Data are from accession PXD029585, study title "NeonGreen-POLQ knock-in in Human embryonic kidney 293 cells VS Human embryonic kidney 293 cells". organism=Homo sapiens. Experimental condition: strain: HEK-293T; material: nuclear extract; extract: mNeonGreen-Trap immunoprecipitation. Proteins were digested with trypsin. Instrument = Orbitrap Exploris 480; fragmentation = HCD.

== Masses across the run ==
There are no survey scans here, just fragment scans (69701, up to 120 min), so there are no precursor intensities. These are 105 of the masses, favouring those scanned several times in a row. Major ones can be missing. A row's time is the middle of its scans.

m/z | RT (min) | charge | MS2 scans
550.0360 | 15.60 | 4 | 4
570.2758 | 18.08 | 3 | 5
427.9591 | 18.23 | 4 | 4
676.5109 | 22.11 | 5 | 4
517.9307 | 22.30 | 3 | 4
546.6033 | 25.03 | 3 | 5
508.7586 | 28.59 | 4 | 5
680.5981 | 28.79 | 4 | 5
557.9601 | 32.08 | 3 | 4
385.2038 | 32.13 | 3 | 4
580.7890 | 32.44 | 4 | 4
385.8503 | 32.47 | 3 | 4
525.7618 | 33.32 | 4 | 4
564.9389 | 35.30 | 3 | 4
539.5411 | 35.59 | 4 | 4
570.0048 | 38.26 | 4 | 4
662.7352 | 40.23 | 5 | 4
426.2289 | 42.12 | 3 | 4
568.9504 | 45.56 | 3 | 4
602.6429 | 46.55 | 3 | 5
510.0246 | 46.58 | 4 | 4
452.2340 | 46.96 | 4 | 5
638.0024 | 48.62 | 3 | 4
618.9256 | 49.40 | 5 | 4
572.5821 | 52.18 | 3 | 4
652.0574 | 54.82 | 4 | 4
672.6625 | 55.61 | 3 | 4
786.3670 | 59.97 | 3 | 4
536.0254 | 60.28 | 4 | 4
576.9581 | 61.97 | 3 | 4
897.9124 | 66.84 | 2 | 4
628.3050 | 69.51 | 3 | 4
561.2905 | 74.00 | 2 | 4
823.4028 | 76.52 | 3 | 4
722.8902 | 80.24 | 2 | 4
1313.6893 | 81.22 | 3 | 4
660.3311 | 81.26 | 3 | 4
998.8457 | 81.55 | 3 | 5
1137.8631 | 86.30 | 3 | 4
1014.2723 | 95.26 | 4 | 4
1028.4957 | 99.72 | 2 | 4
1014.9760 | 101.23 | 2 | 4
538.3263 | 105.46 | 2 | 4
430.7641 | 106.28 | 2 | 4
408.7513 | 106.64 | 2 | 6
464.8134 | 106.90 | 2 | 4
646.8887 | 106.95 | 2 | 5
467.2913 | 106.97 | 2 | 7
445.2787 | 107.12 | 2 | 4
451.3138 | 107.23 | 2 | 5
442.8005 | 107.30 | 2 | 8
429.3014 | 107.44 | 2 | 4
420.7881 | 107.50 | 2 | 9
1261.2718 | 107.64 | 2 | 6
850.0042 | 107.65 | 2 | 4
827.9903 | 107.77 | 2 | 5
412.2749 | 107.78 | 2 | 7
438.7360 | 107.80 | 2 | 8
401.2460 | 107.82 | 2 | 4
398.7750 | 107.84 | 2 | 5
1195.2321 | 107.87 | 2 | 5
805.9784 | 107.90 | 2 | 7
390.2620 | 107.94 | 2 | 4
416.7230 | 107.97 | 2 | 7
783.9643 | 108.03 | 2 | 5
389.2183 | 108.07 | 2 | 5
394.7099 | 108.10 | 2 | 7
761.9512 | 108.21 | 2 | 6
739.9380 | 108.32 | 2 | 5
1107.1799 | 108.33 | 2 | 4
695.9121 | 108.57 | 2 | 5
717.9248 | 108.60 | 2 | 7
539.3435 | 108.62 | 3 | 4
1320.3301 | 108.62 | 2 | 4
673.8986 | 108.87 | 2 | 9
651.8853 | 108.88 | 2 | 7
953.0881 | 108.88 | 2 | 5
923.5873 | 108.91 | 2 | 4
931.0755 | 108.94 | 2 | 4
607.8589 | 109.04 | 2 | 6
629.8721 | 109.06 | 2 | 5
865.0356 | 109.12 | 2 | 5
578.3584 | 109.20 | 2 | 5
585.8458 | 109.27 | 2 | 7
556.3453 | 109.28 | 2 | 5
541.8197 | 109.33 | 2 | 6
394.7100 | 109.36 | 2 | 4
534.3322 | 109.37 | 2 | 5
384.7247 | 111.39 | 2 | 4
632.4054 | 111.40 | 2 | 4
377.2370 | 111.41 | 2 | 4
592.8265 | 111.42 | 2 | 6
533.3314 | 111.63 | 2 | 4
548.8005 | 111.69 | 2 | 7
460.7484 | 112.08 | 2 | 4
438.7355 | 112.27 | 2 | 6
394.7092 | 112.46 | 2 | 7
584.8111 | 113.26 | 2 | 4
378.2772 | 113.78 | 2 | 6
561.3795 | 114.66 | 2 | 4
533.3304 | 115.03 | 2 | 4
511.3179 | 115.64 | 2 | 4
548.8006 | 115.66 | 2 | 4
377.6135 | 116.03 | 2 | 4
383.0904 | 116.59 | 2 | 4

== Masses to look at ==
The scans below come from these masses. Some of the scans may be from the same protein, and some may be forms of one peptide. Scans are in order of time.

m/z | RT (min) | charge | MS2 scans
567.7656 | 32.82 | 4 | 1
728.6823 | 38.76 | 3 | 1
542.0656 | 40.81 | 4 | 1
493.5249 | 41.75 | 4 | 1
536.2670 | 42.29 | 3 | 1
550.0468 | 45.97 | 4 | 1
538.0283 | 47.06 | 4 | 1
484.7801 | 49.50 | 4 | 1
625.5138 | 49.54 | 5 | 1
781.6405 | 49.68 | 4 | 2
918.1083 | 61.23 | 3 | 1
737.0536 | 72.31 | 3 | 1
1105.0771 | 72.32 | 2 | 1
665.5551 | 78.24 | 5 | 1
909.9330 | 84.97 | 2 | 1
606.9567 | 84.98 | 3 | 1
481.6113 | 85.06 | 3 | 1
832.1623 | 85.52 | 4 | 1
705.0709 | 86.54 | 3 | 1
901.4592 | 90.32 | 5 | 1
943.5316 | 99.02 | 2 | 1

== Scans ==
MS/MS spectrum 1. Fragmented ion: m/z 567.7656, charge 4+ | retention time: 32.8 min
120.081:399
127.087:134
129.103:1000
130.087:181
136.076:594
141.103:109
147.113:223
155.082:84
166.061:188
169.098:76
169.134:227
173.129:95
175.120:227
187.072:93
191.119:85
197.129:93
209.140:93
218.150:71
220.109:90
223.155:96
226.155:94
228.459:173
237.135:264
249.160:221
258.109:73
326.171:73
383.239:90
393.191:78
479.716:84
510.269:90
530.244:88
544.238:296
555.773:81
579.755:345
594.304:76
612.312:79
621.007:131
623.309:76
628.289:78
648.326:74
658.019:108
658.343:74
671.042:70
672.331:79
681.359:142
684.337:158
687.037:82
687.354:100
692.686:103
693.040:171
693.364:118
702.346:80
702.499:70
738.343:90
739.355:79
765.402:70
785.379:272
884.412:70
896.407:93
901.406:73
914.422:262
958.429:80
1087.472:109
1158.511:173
Peaks accounted for: 147.113 (y1), 383.239 (y3), 684.337 (y6), 785.379 (y7), 393.191 (y7^2+), 914.422 (y8), 555.773 (y10^2+), 623.309 (b5), 738.343 (b6), 901.406 (b7), 958.429 (b8), 479.716 (b8^2+), 1087.472 (b9), 544.238 (b9^2+), 1158.511 (b10), 579.755 (b10^2+), 628.289 (b11^2+), 129.103 (y1-H2O), 130.087 (y1-NH3), 896.407 (y8-H2O), 258.109 (GEA internal), 326.171 (PVE internal), 136.076 (imm Y)
Proposed peptide: KEHLDDYGEAPVETDGEHVK
Assignment confidence: confident, 99%
Protein: Ski-like protein (SKIL, P12757)

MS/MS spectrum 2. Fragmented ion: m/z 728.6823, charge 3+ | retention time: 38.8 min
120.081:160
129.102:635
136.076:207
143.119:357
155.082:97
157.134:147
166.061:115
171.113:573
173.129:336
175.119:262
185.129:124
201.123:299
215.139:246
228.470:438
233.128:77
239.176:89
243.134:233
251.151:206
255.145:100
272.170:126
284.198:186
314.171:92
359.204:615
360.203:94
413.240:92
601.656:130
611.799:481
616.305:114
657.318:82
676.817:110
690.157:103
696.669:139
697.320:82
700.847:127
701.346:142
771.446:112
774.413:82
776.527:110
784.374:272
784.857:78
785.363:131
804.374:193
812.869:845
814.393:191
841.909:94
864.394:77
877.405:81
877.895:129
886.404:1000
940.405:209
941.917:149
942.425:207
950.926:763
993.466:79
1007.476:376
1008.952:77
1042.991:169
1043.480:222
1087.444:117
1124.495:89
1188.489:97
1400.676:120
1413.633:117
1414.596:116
Peaks accounted for: 175.119 (y1), 272.170 (y2), 359.204 (y3), 616.305 (y6), 611.799 (y11^2+), 812.869 (y15^2+), 886.404 (y16^2+), 950.926 (y17^2+), 1007.476 (y18^2+), 1042.991 (y19^2+), 171.113 (b2), 284.198 (b3), 413.240 (b4), 255.145 (y2-NH3), 877.405 (y16-H2O^2+), 877.895 (y16-NH3^2+), 941.917 (y17-H2O^2+), 143.119 (a2), 157.134 (AL-CO internal), 185.129 (AL internal), 215.139 (LE-CO internal), 243.134 (LE internal), 314.171 (ALE internal), 120.081 (imm F), 942.425 (y17-H2O^2+ 13C)
Proposed peptide: VALEFGSEEPRHSEAADSPR
Assignment confidence: confident, 99%
Protein: Transcription termination factor 2 (TTF2, Q9UNY4)

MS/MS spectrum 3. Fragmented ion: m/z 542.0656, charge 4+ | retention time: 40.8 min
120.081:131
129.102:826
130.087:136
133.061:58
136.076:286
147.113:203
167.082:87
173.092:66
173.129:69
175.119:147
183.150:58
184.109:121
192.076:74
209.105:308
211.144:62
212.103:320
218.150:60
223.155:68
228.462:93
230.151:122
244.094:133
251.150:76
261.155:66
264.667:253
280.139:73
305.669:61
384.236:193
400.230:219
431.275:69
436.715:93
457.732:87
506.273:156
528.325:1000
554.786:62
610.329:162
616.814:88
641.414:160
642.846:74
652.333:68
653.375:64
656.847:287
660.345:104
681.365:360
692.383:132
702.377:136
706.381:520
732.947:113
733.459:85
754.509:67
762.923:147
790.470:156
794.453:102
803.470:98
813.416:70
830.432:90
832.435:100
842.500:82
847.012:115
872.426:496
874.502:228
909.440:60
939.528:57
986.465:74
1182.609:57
Peaks accounted for: 147.113 (y1), 431.275 (y3), 528.325 (y4), 264.667 (y4^2+), 641.414 (y5), 732.947 (y13^2+), 790.470 (y14^2+), 847.012 (y15^2+), 230.151 (b2), 173.092 (b3^2+), 656.847 (b12^2+), 706.381 (b13^2+), 762.923 (b14^2+), 129.102 (y1-H2O), 130.087 (y1-NH3)
Proposed peptide: TKDQLDSTGRPLVILPQRK
Assignment confidence: confident, 99%
Protein: Transcription termination factor 2 (TTF2, Q9UNY4)
Likely interfering peptide: RLNPEALQAEQLNK, 3+, precursor 541.96. Ions: 261.155 (y2), 384.236 (b3), 610.329 (b5), 681.365 (b6), 702.377 (y6), 794.453 (b7), 830.432 (y7)

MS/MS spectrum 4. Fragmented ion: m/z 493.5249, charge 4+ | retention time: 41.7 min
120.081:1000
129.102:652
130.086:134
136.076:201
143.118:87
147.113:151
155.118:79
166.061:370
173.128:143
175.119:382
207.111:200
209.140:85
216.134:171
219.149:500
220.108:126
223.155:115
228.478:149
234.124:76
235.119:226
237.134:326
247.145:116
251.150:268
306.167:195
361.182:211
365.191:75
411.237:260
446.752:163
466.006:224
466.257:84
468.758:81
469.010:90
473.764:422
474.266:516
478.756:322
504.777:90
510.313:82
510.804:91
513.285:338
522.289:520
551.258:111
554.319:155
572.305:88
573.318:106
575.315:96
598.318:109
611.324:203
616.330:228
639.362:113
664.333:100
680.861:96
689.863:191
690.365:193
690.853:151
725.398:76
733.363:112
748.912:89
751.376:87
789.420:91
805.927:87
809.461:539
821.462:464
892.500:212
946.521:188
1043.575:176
Peaks accounted for: 175.119 (y1), 361.182 (y3), 474.266 (y4), 611.324 (y5), 306.167 (y5^2+), 821.462 (y7), 411.237 (y7^2+), 892.500 (y8), 446.752 (y8^2+), 510.804 (y9^2+), 554.319 (y10^2+), 468.758 (y17^4+), 237.134 (b2), 365.191 (b3), 551.258 (b5), 664.333 (b6), 751.376 (b7), 733.363 (b7-H2O), 209.140 (a2), 469.010 (y17^4+ 13C)
Proposed peptide: VHQEGLSLSKAPIHLGER
Assignment confidence: confident, 99%
Protein: Zinc finger protein 623 (ZNF623, O75123)

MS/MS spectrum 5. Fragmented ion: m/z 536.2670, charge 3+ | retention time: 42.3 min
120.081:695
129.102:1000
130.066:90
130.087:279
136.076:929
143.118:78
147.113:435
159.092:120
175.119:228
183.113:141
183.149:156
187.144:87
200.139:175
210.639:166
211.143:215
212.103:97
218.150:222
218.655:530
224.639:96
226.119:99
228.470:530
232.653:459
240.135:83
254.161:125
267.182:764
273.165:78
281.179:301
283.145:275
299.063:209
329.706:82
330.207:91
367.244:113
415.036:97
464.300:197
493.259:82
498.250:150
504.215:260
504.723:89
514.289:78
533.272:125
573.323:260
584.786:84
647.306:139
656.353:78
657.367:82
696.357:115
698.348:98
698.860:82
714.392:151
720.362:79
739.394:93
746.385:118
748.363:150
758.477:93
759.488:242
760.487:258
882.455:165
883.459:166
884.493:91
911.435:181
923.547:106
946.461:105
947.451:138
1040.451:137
Peaks accounted for: 147.113 (y1), 218.150 (y2), 533.272 (y4), 748.363 (y6), 911.435 (y7), 584.786 (y9^2+), 698.348 (y11^2+), 498.250 (y12^3+), 212.103 (b3), 129.102 (y1-H2O), 130.087 (y1-NH3), 200.139 (y2-H2O), 136.076 (imm Y), 159.092 (imm W)
Proposed peptide: GGPLNKEYTNWEAK
Assignment confidence: confident, 99%
Protein: Transcription termination factor 2 (TTF2, Q9UNY4)
Likely interfering peptide: LPRPPPPEM(+15.99)PESLK, 3+, precursor 535.29. Ions: 211.143 (b2), 367.244 (b3), 464.300 (b4), 573.323 (y5), 720.362 (y6), 946.461 (y8)

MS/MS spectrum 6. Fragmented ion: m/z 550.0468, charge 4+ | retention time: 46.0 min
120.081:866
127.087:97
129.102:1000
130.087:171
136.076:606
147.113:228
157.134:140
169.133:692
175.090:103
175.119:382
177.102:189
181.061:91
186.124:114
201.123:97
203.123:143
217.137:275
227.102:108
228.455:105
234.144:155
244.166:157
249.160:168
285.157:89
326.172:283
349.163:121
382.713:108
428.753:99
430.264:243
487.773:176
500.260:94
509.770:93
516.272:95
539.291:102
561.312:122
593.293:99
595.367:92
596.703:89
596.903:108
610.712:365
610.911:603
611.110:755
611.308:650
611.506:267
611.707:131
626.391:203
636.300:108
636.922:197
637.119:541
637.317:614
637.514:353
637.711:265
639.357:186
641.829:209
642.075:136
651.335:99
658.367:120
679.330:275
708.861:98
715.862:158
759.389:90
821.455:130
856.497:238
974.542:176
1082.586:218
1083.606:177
Peaks accounted for: 147.113 (y1), 234.144 (y2), 430.264 (y4), 626.391 (y6), 974.542 (y9), 487.773 (y9^2+), 561.312 (y10^2+), 516.272 (b5), 679.330 (b6), 129.102 (y1-H2O), 130.087 (y1-NH3), 708.861 (b13-H2O^2+), 157.134 (a2), 651.335 (a6), 285.157 (ING internal), 349.163 (PNH internal), 120.081 (imm F), 136.076 (imm Y)
Proposed peptide: ALHHGYINGLFPNHPVPVSK
Assignment confidence: probable, 90%
Protein: Isoform 2 of Spermatogenesis-associated protein 24 (SPATA24, Q86W54-2)

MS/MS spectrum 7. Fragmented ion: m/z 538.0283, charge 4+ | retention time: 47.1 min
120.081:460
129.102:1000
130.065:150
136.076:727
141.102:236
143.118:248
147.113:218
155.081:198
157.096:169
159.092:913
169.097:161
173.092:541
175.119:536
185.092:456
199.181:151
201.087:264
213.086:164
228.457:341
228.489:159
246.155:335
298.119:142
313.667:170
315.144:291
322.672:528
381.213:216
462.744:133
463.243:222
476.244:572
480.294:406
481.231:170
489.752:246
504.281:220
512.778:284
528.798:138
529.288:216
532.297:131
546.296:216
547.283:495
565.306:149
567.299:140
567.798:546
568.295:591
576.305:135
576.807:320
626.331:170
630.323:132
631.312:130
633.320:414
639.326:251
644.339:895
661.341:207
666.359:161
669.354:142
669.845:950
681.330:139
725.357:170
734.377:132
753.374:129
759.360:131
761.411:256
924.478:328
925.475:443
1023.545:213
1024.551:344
Peaks accounted for: 175.119 (y1), 246.155 (y2), 476.244 (y4), 547.283 (y5), 644.339 (y6), 322.672 (y6^2+), 759.360 (y7), 565.306 (b5), 666.359 (b6), 489.752 (b9^2+), 546.296 (b10^2+), 639.326 (b12^2+), 753.374 (b14^2+), 626.331 (y6-H2O), 313.667 (y6-H2O^2+), 630.323 (b12-H2O^2+)
Proposed peptide: KDLAHTPSQLEGLDPATEAR
Assignment confidence: confident, 99%
Protein: Cyclin-K (CCNK, O75909)

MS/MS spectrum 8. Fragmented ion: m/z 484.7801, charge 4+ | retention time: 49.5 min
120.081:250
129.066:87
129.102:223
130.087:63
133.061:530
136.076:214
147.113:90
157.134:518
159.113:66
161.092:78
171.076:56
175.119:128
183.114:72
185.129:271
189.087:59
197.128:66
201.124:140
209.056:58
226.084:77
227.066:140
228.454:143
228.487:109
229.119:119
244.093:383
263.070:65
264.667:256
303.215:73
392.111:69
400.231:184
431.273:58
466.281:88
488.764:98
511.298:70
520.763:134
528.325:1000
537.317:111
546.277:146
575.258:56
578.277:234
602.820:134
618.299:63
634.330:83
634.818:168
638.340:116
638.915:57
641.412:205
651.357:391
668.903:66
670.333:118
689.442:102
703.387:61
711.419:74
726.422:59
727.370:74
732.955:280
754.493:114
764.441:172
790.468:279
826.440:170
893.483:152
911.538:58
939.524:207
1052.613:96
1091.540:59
Against scan 3, the neutral mass is about 229.14 Da lighter. The peaks in common include that scan's y1, y3, y4, y4^2+, y5, y13^2+ and y14^2+.
Peaks accounted for: 147.113 (y1), 303.215 (y2), 431.273 (y3), 528.325 (y4), 264.667 (y4^2+), 641.412 (y5), 754.493 (y6), 638.915 (y11^2+), 689.442 (y12^2+), 732.955 (y13^2+), 790.468 (y14^2+), 244.093 (b2), 129.102 (y1-H2O), 130.087 (y1-NH3), 511.298 (y4-NH3), 226.084 (b2-H2O), 227.066 (b2-NH3)
Proposed peptide: DQLDSTGRPLVILPQRK
Assignment confidence: confident, 99%
Protein: Transcription termination factor 2 (TTF2, Q9UNY4)
Likely interfering peptide: LALDM(+15.99)EINAYRK, 3+, precursor 484.92. Ions: 185.129 (b2), 466.281 (y3), 537.317 (y4), 651.357 (y5), 764.441 (y6), 893.483 (y7)

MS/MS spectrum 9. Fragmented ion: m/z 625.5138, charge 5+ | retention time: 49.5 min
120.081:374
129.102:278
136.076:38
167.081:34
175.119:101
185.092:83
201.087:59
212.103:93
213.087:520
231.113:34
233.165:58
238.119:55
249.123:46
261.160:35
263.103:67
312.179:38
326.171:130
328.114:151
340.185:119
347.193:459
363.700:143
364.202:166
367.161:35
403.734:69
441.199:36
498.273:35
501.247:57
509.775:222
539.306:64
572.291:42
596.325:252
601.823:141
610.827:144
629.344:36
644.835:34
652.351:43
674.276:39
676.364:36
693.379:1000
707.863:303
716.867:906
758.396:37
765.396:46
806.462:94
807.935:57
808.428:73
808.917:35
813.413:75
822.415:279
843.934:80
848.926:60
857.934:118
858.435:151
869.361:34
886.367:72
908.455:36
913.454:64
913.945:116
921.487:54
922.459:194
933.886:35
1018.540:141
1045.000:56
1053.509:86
Peaks accounted for: 175.119 (y1), 312.179 (y2), 539.306 (y5), 596.325 (y6), 693.379 (y7), 347.193 (y7^2+), 806.462 (y8), 403.734 (y8^2+), 921.487 (y9), 1018.540 (y10), 509.775 (y10^2+), 340.185 (y10^3+), 498.273 (b9^2+), 610.827 (b11^2+), 716.867 (b13^2+), 765.396 (b14^2+), 822.415 (b15^2+), 857.934 (b16^2+), 572.291 (b16^3+), 922.459 (b17^2+), 1053.509 (b19^2+), 601.823 (b11-H2O^2+), 707.863 (b13-H2O^2+), 813.413 (b15-H2O^2+), 848.926 (b16-H2O^2+), 913.454 (b17-H2O^2+), 913.945 (b17-NH3^2+), 185.092 (PD-CO internal), 201.087 (AE internal), 212.103 (PN internal), 213.087 (PD internal), 263.103 (FD internal), 326.171 (PDL internal), 328.114 (DPD internal), 441.199 (DPDL internal), 674.276 (PNAEFD internal), 120.081 (imm F), 858.435 (b16^2+ 13C)
Proposed peptide: ELRPQGSARPQPDPNAEFDPDLPGGGLHR
Assignment confidence: confident, 99%
Protein: Zinc finger protein 593 (ZNF593, O00488)

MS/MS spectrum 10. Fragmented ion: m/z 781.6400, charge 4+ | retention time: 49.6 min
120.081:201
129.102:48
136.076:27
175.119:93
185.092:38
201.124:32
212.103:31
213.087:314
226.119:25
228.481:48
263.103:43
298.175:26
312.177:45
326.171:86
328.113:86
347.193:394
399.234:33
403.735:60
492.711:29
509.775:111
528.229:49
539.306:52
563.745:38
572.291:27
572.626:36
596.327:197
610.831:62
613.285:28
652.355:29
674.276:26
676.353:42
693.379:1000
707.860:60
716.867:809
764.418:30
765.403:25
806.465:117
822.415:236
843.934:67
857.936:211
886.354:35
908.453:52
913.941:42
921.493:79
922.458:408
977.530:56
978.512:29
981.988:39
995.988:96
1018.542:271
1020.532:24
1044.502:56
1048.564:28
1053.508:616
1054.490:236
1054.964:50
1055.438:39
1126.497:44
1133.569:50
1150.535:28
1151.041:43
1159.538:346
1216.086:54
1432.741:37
Same neutral mass as scan 9, at another charge and at about the same time. The peaks in common include scan 9's y6, y7, y7^2+, y8, y8^2+, y9, y10 and y10^2+.
Peaks accounted for: 175.119 (y1), 312.177 (y2), 539.306 (y5), 596.327 (y6), 693.379 (y7), 347.193 (y7^2+), 806.465 (y8), 403.735 (y8^2+), 921.493 (y9), 1018.542 (y10), 509.775 (y10^2+), 1133.569 (y11), 399.234 (b3), 610.831 (b11^2+), 1432.741 (b13), 716.867 (b13^2+), 822.415 (b15^2+), 857.936 (b16^2+), 572.291 (b16^3+), 922.458 (b17^2+), 995.988 (b18^2+), 1053.508 (b19^2+), 1159.538 (b21^2+), 1216.086 (b22^2+), 676.353 (y7-NH3), 977.530 (b9-H2O), 978.512 (b9-NH3), 707.860 (b13-H2O^2+), 913.941 (b17-NH3^2+), 1044.502 (b19-H2O^2+), 1150.535 (b21-H2O^2+), 1151.041 (b21-NH3^2+), 185.092 (PD-CO internal), 212.103 (PN internal), 213.087 (PD internal), 226.119 (PQ internal), 263.103 (FD internal), 326.171 (PDL internal), 328.113 (DPD internal), 674.276 (PNAEFD internal), 120.081 (imm F), 572.626 (b16^3+ 13C)
Proposed peptide: ELRPQGSARPQPDPNAEFDPDLPGGGLHR
Assignment confidence: confident, 99%
Protein: Zinc finger protein 593 (ZNF593, O00488)

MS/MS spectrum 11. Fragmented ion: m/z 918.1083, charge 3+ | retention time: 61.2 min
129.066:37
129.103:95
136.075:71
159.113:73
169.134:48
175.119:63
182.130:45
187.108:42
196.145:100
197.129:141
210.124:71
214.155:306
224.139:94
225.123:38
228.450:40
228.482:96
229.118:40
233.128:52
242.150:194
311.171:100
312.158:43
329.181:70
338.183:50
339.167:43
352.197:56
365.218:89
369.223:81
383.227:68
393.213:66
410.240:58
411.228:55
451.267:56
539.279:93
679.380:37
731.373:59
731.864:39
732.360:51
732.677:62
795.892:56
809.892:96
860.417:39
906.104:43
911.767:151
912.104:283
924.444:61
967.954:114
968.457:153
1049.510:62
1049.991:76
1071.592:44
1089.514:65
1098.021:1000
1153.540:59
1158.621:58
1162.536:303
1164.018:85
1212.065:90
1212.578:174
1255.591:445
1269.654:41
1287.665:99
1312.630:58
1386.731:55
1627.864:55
Peaks accounted for: 175.119 (y1), 369.223 (y3), 731.373 (y14^2+), 795.892 (y15^2+), 860.417 (y16^2+), 924.444 (y17^2+), 967.954 (y18^2+), 1098.021 (y20^2+), 1162.536 (y21^2+), 1212.065 (y22^2+), 1255.591 (y23^2+), 242.150 (b2), 329.181 (b3), 352.197 (y3-NH3), 451.267 (y4-NH3), 1089.514 (y20-NH3^2+), 1153.540 (y21-H2O^2+), 224.139 (b2-H2O), 225.123 (b2-NH3), 311.171 (b3-H2O), 312.158 (b3-NH3), 410.240 (b4-H2O), 411.228 (b4-NH3), 539.279 (b5-H2O), 214.155 (a2), 911.767 (parent-H2O^3+), 912.104 (parent-NH3^3+), 129.066 (AG internal), 159.113 (SV-CO internal), 169.134 (VP-CO internal), 187.108 (SV internal), 197.129 (VP internal), 229.118 (VE internal), 136.075 (imm Y), 968.457 (y18^2+ 13C)
Proposed peptide: QLSVEPYSQEEAERAAGMGSYVPPR selected as M+1
Assignment confidence: probable, 90%
Protein: Zinc finger protein 593 (ZNF593, O00488)

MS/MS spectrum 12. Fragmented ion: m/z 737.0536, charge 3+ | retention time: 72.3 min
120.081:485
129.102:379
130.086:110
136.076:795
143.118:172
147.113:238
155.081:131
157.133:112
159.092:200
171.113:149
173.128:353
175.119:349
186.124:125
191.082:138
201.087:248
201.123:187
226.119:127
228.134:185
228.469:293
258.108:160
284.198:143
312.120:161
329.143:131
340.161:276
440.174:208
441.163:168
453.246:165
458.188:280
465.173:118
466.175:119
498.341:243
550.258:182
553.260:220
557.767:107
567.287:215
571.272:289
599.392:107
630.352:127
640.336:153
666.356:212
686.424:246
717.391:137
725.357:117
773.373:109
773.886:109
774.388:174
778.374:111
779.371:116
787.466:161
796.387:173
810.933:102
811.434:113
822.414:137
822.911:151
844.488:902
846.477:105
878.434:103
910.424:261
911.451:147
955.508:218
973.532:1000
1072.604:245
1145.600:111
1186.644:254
Peaks accounted for: 175.119 (y1), 498.341 (y4), 599.392 (y5), 686.424 (y6), 787.466 (y7), 844.488 (y8), 973.532 (y9), 1072.604 (y10), 1186.644 (y11), 258.108 (b2), 329.143 (b3), 458.188 (b4), 571.272 (b5), 796.387 (b8), 910.424 (b9), 810.933 (y16-H2O^2+), 811.434 (y16-NH3^2+), 312.120 (b3-NH3), 440.174 (b4-H2O), 441.163 (b4-NH3), 553.260 (b5-H2O), 778.374 (b8-H2O), 155.081 (PG internal), 201.087 (EA internal), 226.119 (PGA internal), 228.134 (NL internal), 340.161 (PGAN internal), 453.246 (PGANL internal), 567.287 (PGANLN internal)
Proposed peptide: QEAEIPGANLNVEGTSTPLLR
Assignment confidence: confident, 99%
Protein: Transcription termination factor 2 (TTF2, Q9UNY4)

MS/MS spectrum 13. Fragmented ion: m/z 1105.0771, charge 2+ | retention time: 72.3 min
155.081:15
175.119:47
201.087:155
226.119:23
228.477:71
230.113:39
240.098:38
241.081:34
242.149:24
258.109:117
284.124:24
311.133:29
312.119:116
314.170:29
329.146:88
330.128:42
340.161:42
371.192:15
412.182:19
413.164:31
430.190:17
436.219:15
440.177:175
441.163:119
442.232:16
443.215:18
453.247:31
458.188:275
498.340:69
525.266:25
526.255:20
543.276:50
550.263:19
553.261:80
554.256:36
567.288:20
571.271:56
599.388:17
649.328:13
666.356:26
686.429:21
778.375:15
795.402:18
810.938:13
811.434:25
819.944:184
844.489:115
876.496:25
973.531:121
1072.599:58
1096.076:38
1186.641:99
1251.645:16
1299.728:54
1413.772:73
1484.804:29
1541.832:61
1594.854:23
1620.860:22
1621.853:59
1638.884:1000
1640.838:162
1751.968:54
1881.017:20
Same neutral mass as scan 12, at another charge and at about the same time. The peaks in common include that scan's b5, y1, y4, y5, y8, y9, y10 and y11.
Peaks accounted for: 175.119 (y1), 498.340 (y4), 599.388 (y5), 844.489 (y8), 973.531 (y9), 1072.599 (y10), 1186.641 (y11), 1299.728 (y12), 1413.772 (y13), 1484.804 (y14), 1541.832 (y15), 1638.884 (y16), 819.944 (y16^2+), 1751.968 (y17), 1881.017 (y18), 258.109 (b2), 329.146 (b3), 458.188 (b4), 571.271 (b5), 1620.860 (y16-H2O), 1621.853 (y16-NH3), 810.938 (y16-H2O^2+), 811.434 (y16-NH3^2+), 240.098 (b2-H2O), 241.081 (b2-NH3), 311.133 (b3-H2O), 312.119 (b3-NH3), 440.177 (b4-H2O), 441.163 (b4-NH3), 553.261 (b5-H2O), 778.375 (b8-H2O), 230.113 (a2), 430.190 (a4), 543.276 (a5), 1096.076 (parent-H2O^2+), 155.081 (PG internal), 201.087 (EA internal), 226.119 (PGA internal), 314.170 (AEI internal), 330.128 (EAE internal), 340.161 (PGAN internal), 443.215 (EAEI internal), 453.247 (PGANL internal), 567.288 (PGANLN internal)
Proposed peptide: QEAEIPGANLNVEGTSTPLLR
Assignment confidence: confident, 99%
Protein: Transcription termination factor 2 (TTF2, Q9UNY4)

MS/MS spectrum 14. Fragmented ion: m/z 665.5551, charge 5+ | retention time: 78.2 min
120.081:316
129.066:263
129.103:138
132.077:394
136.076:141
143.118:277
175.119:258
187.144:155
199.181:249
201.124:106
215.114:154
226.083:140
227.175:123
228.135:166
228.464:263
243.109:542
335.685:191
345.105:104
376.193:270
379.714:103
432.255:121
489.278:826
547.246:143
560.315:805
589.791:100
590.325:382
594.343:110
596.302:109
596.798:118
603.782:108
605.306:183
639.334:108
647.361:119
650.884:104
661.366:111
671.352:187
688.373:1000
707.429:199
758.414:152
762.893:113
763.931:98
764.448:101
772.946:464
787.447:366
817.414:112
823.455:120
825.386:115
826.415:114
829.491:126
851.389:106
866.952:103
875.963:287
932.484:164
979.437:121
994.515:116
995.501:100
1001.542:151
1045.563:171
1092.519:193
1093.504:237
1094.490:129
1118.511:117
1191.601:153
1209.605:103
Peaks accounted for: 175.119 (y1), 376.193 (y3), 489.278 (y4), 590.325 (y5), 661.366 (y6), 758.414 (y7), 379.714 (y7^2+), 932.484 (y9), 1045.563 (y10), 594.343 (y11^2+), 650.884 (y12^2+), 707.429 (y13^2+), 772.946 (y14^2+), 829.491 (y15^2+), 1001.542 (y18^2+), 227.175 (b2), 823.455 (b7), 994.515 (b9), 1209.605 (b11), 605.306 (b11^2+), 763.931 (y14-H2O^2+), 1191.601 (b11-H2O), 596.302 (b11-H2O^2+), 596.798 (b11-NH3^2+), 825.386 (b15-NH3^2+), 199.181 (a2), 201.124 (LS internal), 228.135 (LN internal), 345.105 (DND internal), 120.081 (imm F)
Proposed peptide: IITHPNFNGNTLDNDIMLIK(+14.02)LSSPATLNSR
Assignment confidence: probable, 90%
Protein: Trypsin (P00761, Sus scrofa), a common contaminant

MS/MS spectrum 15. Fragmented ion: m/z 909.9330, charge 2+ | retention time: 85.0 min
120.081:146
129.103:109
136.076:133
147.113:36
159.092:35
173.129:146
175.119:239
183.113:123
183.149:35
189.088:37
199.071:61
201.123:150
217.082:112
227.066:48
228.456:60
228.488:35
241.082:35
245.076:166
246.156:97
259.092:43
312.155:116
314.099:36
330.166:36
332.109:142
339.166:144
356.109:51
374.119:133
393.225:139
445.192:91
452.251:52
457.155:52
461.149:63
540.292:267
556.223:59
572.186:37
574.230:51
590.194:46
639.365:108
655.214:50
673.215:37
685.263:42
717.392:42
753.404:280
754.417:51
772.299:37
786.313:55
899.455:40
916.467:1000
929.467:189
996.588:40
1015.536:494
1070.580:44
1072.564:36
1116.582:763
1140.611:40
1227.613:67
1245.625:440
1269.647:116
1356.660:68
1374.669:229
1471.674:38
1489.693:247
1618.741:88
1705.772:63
Peaks accounted for: 175.119 (y1), 246.156 (y2), 393.225 (y3), 540.292 (y4), 639.365 (y5), 753.404 (y6), 916.467 (y7), 1015.536 (y8), 1116.582 (y9), 1245.625 (y10), 1374.669 (y11), 1489.693 (y12), 1618.741 (y13), 1705.772 (y14), 201.123 (b2), 330.166 (b3), 445.192 (b4), 574.230 (b5), 1227.613 (y10-H2O), 1356.660 (y11-H2O), 1471.674 (y12-H2O), 183.113 (b2-H2O), 312.155 (b3-H2O), 556.223 (b5-H2O), 685.263 (b6-H2O), 786.313 (b7-H2O), 173.129 (a2), 189.088 (SE-CO internal), 199.071 (SE-H2O internal), 217.082 (SE internal), 227.066 (ED-H2O internal), 241.082 (EE-H2O internal), 245.076 (ED internal), 259.092 (EE internal), 314.099 (SED-H2O internal), 332.109 (SED internal), 356.109 (EDE-H2O internal), 374.119 (EDE internal), 461.149 (SEDE internal), 120.081 (imm F), 136.076 (imm Y)
Proposed peptide: LSEDEETVYNVFFAR
Assignment confidence: confident, 99%
Protein: Transcription termination factor 2 (TTF2, Q9UNY4)

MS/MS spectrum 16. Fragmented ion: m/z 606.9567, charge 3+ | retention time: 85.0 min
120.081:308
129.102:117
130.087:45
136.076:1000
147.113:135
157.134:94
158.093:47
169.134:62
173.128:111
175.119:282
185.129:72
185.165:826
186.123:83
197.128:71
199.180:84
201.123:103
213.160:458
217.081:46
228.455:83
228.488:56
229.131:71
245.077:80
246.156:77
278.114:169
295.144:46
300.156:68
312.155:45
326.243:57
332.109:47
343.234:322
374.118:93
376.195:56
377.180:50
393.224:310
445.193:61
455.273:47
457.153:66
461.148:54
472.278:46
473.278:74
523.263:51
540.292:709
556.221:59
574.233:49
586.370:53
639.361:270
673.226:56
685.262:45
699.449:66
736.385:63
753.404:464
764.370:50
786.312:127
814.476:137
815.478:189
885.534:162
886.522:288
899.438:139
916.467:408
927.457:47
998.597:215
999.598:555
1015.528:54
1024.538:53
The same neutral mass as scan 15, in a different charge state and at about the same time. Shared peaks include that scan's y1, y2, y3, y4, y5, y6, y7 and y8.
Peaks accounted for: 175.119 (y1), 246.156 (y2), 393.224 (y3), 540.292 (y4), 639.361 (y5), 753.404 (y6), 916.467 (y7), 1015.528 (y8), 201.123 (b2), 445.193 (b4), 574.233 (b5), 158.093 (y1-NH3), 229.131 (y2-NH3), 376.195 (y3-NH3), 523.263 (y4-NH3), 899.438 (y7-NH3), 312.155 (b3-H2O), 556.221 (b5-H2O), 685.262 (b6-H2O), 786.312 (b7-H2O), 173.128 (a2), 217.081 (SE internal), 245.077 (ED internal), 278.114 (YN internal), 295.144 (FF internal), 332.109 (SED internal), 374.118 (EDE internal), 377.180 (VYN internal), 461.148 (SEDE internal), 120.081 (imm F), 136.076 (imm Y)
Proposed peptide: LSEDEETVYNVFFAR
Assignment confidence: confident, 99%
Protein: Transcription termination factor 2 (TTF2, Q9UNY4)

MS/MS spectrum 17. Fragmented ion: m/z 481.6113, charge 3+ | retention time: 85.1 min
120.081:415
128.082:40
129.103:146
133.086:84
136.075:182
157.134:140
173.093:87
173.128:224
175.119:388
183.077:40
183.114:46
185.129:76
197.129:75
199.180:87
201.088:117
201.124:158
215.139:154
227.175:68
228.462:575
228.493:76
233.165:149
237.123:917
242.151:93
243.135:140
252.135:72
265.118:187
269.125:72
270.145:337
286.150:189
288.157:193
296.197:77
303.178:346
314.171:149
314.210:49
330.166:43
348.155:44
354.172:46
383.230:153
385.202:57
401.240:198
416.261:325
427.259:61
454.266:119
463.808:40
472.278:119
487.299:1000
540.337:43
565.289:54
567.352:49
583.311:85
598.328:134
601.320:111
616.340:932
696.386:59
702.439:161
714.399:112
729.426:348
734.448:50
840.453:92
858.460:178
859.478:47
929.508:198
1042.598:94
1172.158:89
Peaks accounted for: 175.119 (y1), 303.178 (y2), 416.261 (y3), 487.299 (y4), 616.340 (y5), 729.426 (y6), 858.460 (y7), 929.508 (y8), 1042.598 (y9), 201.124 (b2), 288.157 (b3), 401.240 (b4), 714.399 (b7), 286.150 (y2-NH3), 598.328 (y5-H2O), 840.453 (y7-H2O), 183.114 (b2-H2O), 270.145 (b3-H2O), 383.230 (b4-H2O), 567.352 (b6-H2O), 696.386 (b7-H2O), 173.128 (a2), 157.134 (LA-CO internal), 173.093 (AE-CO internal), 183.077 (AE-H2O internal), 185.129 (LA internal), 199.180 (LL-CO internal), 201.088 (AE internal), 215.139 (EL-CO internal), 227.175 (LL internal), 242.151 (IQ internal), 243.135 (EL internal), 296.197 (SLL-H2O internal), 314.171 (LAE internal), 314.210 (SLL internal)
Proposed peptide: ISSLLAELEAIQR
Assignment confidence: confident, 99%
Protein: Transcription termination factor 2 (TTF2, Q9UNY4)

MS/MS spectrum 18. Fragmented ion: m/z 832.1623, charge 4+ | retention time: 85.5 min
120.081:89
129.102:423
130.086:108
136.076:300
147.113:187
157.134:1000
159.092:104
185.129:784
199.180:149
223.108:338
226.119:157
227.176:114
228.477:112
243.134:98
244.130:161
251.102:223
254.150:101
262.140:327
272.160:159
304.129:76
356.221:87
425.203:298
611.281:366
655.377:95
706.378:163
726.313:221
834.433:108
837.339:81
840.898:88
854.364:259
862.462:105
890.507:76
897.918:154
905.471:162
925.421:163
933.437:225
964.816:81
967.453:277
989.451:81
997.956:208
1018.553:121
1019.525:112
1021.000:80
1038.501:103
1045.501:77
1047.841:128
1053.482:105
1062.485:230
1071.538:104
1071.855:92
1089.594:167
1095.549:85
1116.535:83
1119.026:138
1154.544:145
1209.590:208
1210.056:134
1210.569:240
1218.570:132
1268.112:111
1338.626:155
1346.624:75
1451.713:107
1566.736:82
Peaks accounted for: 147.113 (y1), 262.140 (y2), 425.203 (y3), 611.281 (y4), 726.313 (y5), 854.364 (y6), 967.453 (y7), 1095.549 (y8), 1209.590 (y9), 1338.626 (y10), 1451.713 (y11), 1566.736 (y12), 840.898 (y13^2+), 897.918 (y14^2+), 933.437 (y15^2+), 997.956 (y16^2+), 1062.485 (y17^2+), 1119.026 (y18^2+), 1154.544 (y19^2+), 1218.570 (y20^2+), 1268.112 (y21^2+), 1047.841 (y26^3+), 185.129 (b2), 272.160 (b3), 890.507 (b8), 1018.553 (b9), 1089.594 (b10), 129.102 (y1-H2O), 130.086 (y1-NH3), 244.130 (y2-H2O), 837.339 (y6-NH3), 989.451 (y16-NH3^2+), 1053.482 (y17-H2O^2+), 1210.056 (y20-NH3^2+), 254.150 (b3-H2O), 157.134 (a2), 223.108 (SY-CO internal), 243.134 (LE internal), 251.102 (SY internal), 136.076 (imm Y), 159.092 (imm W)
Proposed peptide: LASYLDKVQALEEANNDLENKIQDWYDK
Assignment confidence: confident, 99%
Protein: Keratin, type I cytoskeletal 9 (KRT9, P35527) (or a close relative), a common contaminant

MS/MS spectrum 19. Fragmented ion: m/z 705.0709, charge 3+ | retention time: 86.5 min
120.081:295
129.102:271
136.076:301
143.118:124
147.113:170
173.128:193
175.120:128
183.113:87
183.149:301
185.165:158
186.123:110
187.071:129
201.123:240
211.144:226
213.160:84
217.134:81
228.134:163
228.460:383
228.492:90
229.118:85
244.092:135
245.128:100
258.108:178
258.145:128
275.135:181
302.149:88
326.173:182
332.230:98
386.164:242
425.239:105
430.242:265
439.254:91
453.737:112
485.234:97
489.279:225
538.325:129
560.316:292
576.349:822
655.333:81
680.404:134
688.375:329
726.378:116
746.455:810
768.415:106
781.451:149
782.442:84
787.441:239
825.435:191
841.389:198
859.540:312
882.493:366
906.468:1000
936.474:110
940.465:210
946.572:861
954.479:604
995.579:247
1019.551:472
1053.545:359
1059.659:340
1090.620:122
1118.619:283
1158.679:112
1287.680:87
Peaks accounted for: 147.113 (y1), 680.404 (y6), 781.451 (y7), 882.493 (y8), 995.579 (y9), 906.468 (b8), 453.737 (b8^2+), 1019.551 (b9), 1118.619 (b10), 129.102 (y1-H2O), 201.123 (y2-NH3), 1090.620 (a10), 136.076 (imm Y)
Proposed peptide: ARVLSTYDIVITTYSLVAK
Assignment confidence: probable, 90%
Protein: Transcription termination factor 2 (TTF2, Q9UNY4)

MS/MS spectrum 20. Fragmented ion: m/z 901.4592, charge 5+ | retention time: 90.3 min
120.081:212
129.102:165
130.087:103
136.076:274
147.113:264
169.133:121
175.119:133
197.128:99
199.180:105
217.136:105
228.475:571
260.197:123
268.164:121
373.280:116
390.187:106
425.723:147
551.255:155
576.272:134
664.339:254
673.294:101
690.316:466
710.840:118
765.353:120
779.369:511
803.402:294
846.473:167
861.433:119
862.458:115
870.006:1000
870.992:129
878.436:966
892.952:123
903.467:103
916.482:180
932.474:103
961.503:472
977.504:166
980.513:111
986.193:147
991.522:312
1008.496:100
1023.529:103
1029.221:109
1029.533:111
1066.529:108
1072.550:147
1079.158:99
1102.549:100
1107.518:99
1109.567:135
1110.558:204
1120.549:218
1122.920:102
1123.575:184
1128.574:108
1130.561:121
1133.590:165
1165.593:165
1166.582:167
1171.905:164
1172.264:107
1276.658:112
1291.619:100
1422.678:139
Peaks accounted for: 147.113 (y1), 260.197 (y2), 373.280 (y3), 846.473 (y7), 961.503 (y8), 861.433 (y15^2+), 1109.567 (y29^3+), 1128.574 (y30^3+), 551.255 (b5), 664.339 (b6), 779.369 (b7), 390.187 (b7^2+), 878.436 (b8), 991.522 (b9), 1291.619 (b12), 710.840 (b13^2+), 129.102 (y1-H2O), 130.087 (y1-NH3), 1102.549 (b10-H2O), 120.081 (imm F)
Proposed peptide: LGEHNIDVLEGNEQFINAAKIIT(+27.99)HPNFNGNTLDNDIMLIK
Assignment confidence: unlikely, 15%
Also possible: LGEHNIDVLEGNEQFINAAKIITHPNFNGNT(+27.99)LDNDIMLIK, unlikely, 15%; LGEHNIDVLEGNEQFINAAK(+27.99)IITHPNFNGNTLDNDIMLIK, unlikely, 5%; anything else, likely, 65%
Protein: Trypsin (P00761, Sus scrofa), a common contaminant, if the peptide is right

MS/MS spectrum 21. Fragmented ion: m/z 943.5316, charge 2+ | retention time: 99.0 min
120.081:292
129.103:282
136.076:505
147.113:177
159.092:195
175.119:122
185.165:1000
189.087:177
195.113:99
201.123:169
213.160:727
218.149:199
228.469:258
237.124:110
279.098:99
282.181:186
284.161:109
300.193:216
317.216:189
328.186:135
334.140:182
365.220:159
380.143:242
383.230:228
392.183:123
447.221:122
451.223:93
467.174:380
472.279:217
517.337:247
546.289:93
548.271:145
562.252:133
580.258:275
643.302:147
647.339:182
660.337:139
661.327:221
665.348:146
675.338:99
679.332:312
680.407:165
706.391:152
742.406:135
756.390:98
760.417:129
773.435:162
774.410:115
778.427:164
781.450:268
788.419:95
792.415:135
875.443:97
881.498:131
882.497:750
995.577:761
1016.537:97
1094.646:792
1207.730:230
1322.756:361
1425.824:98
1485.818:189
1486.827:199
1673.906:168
Compared with scan 19, the neutral mass is about 227.14 Da lighter. Shared peaks include that scan's y1, y6, y7, y8 and y9. Shifted by that mass: scan 19's b8 to 679.332 (b6 here), b9 to 792.415 (b7 here).
Peaks accounted for: 147.113 (y1), 218.149 (y2), 317.216 (y3), 517.337 (y5), 680.407 (y6), 781.450 (y7), 882.497 (y8), 995.577 (y9), 1094.646 (y10), 1207.730 (y11), 1322.756 (y12), 1485.818 (y13), 1673.906 (y15), 213.160 (b2), 300.193 (b3), 679.332 (b6), 792.415 (b7), 129.103 (y1-H2O), 201.123 (y2-NH3), 282.181 (b3-H2O), 383.230 (b4-H2O), 546.289 (b5-H2O), 661.327 (b6-H2O), 774.410 (b7-H2O), 185.165 (a2), 189.087 (ST internal), 279.098 (YD internal), 328.186 (DIV internal), 380.143 (TYD internal), 392.183 (YDI internal), 467.174 (STYD internal), 136.076 (imm Y), 1486.827 (y13 13C)
Proposed peptide: VLSTYDIVITTYSLVAK
Assignment confidence: confident, 99%
Protein: Transcription termination factor 2 (TTF2, Q9UNY4)

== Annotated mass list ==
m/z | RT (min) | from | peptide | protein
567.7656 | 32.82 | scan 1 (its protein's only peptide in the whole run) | KEHLDDYGEAPVETDGEHVK | SKIL (rests on one peptide)
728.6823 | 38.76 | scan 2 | VALEFGSEEPRHSEAADSPR | TTF2
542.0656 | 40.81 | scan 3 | TKDQLDSTGRPLVILPQRK | TTF2
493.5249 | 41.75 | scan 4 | VHQEGLSLSKAPIHLGER | ZNF623
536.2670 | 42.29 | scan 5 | GGPLNKEYTNWEAK | TTF2
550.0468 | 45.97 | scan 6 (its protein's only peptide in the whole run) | ALHHGYINGLFPNHPVPVSK | SPATA24 (rests on one peptide)
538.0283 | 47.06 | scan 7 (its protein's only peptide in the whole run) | KDLAHTPSQLEGLDPATEAR | CCNK (rests on one peptide)
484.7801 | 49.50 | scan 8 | DQLDSTGRPLVILPQRK | TTF2
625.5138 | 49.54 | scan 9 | ELRPQGSARPQPDPNAEFDPDLPGGGLHR | ZNF593
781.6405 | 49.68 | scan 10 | ELRPQGSARPQPDPNAEFDPDLPGGGLHR | ZNF593
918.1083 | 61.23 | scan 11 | QLSVEPYSQEEAERAAGMGSYVPPR selected as M+1 | ZNF593
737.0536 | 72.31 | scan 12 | QEAEIPGANLNVEGTSTPLLR | TTF2
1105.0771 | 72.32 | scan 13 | QEAEIPGANLNVEGTSTPLLR | TTF2
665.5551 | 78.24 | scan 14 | IITHPNFNGNTLDNDIMLIK(+14.02)LSSPATLNSR | Trypsin (P00761) of Sus scrofa, a contaminant
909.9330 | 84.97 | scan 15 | LSEDEETVYNVFFAR | TTF2
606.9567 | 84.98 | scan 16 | LSEDEETVYNVFFAR | TTF2
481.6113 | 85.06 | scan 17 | ISSLLAELEAIQR | TTF2
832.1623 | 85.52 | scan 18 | LASYLDKVQALEEANNDLENKIQDWYDK | KRT9 (or a close relative), a contaminant
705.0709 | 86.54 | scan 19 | ARVLSTYDIVITTYSLVAK | TTF2
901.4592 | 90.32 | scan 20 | LGEHNIDVLEGNEQFINAAKIIT(+27.99)HPNFNGNTLDNDIMLIK (only a guess) | Trypsin (P00761) of Sus scrofa, a contaminant, if the peptide is right
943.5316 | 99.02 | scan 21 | VLSTYDIVITTYSLVAK | TTF2

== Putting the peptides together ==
- Scans 2, 3, 5, 8, 12, 13, 15, 16, 17, 19 and 21: 9 peptides of Transcription termination factor 2 (TTF2, Q9UNY4). These scans cover residues 278-291, 683-701, 708-728, 821-839, 847-861, 891-910 and 993-1005 of its 1162 residues.
- Scans 9, 10 and 11: 2 peptides of Zinc finger protein 593 (ZNF593, O00488). These scans cover residues 34-62 and 91-115 of its 134 residues.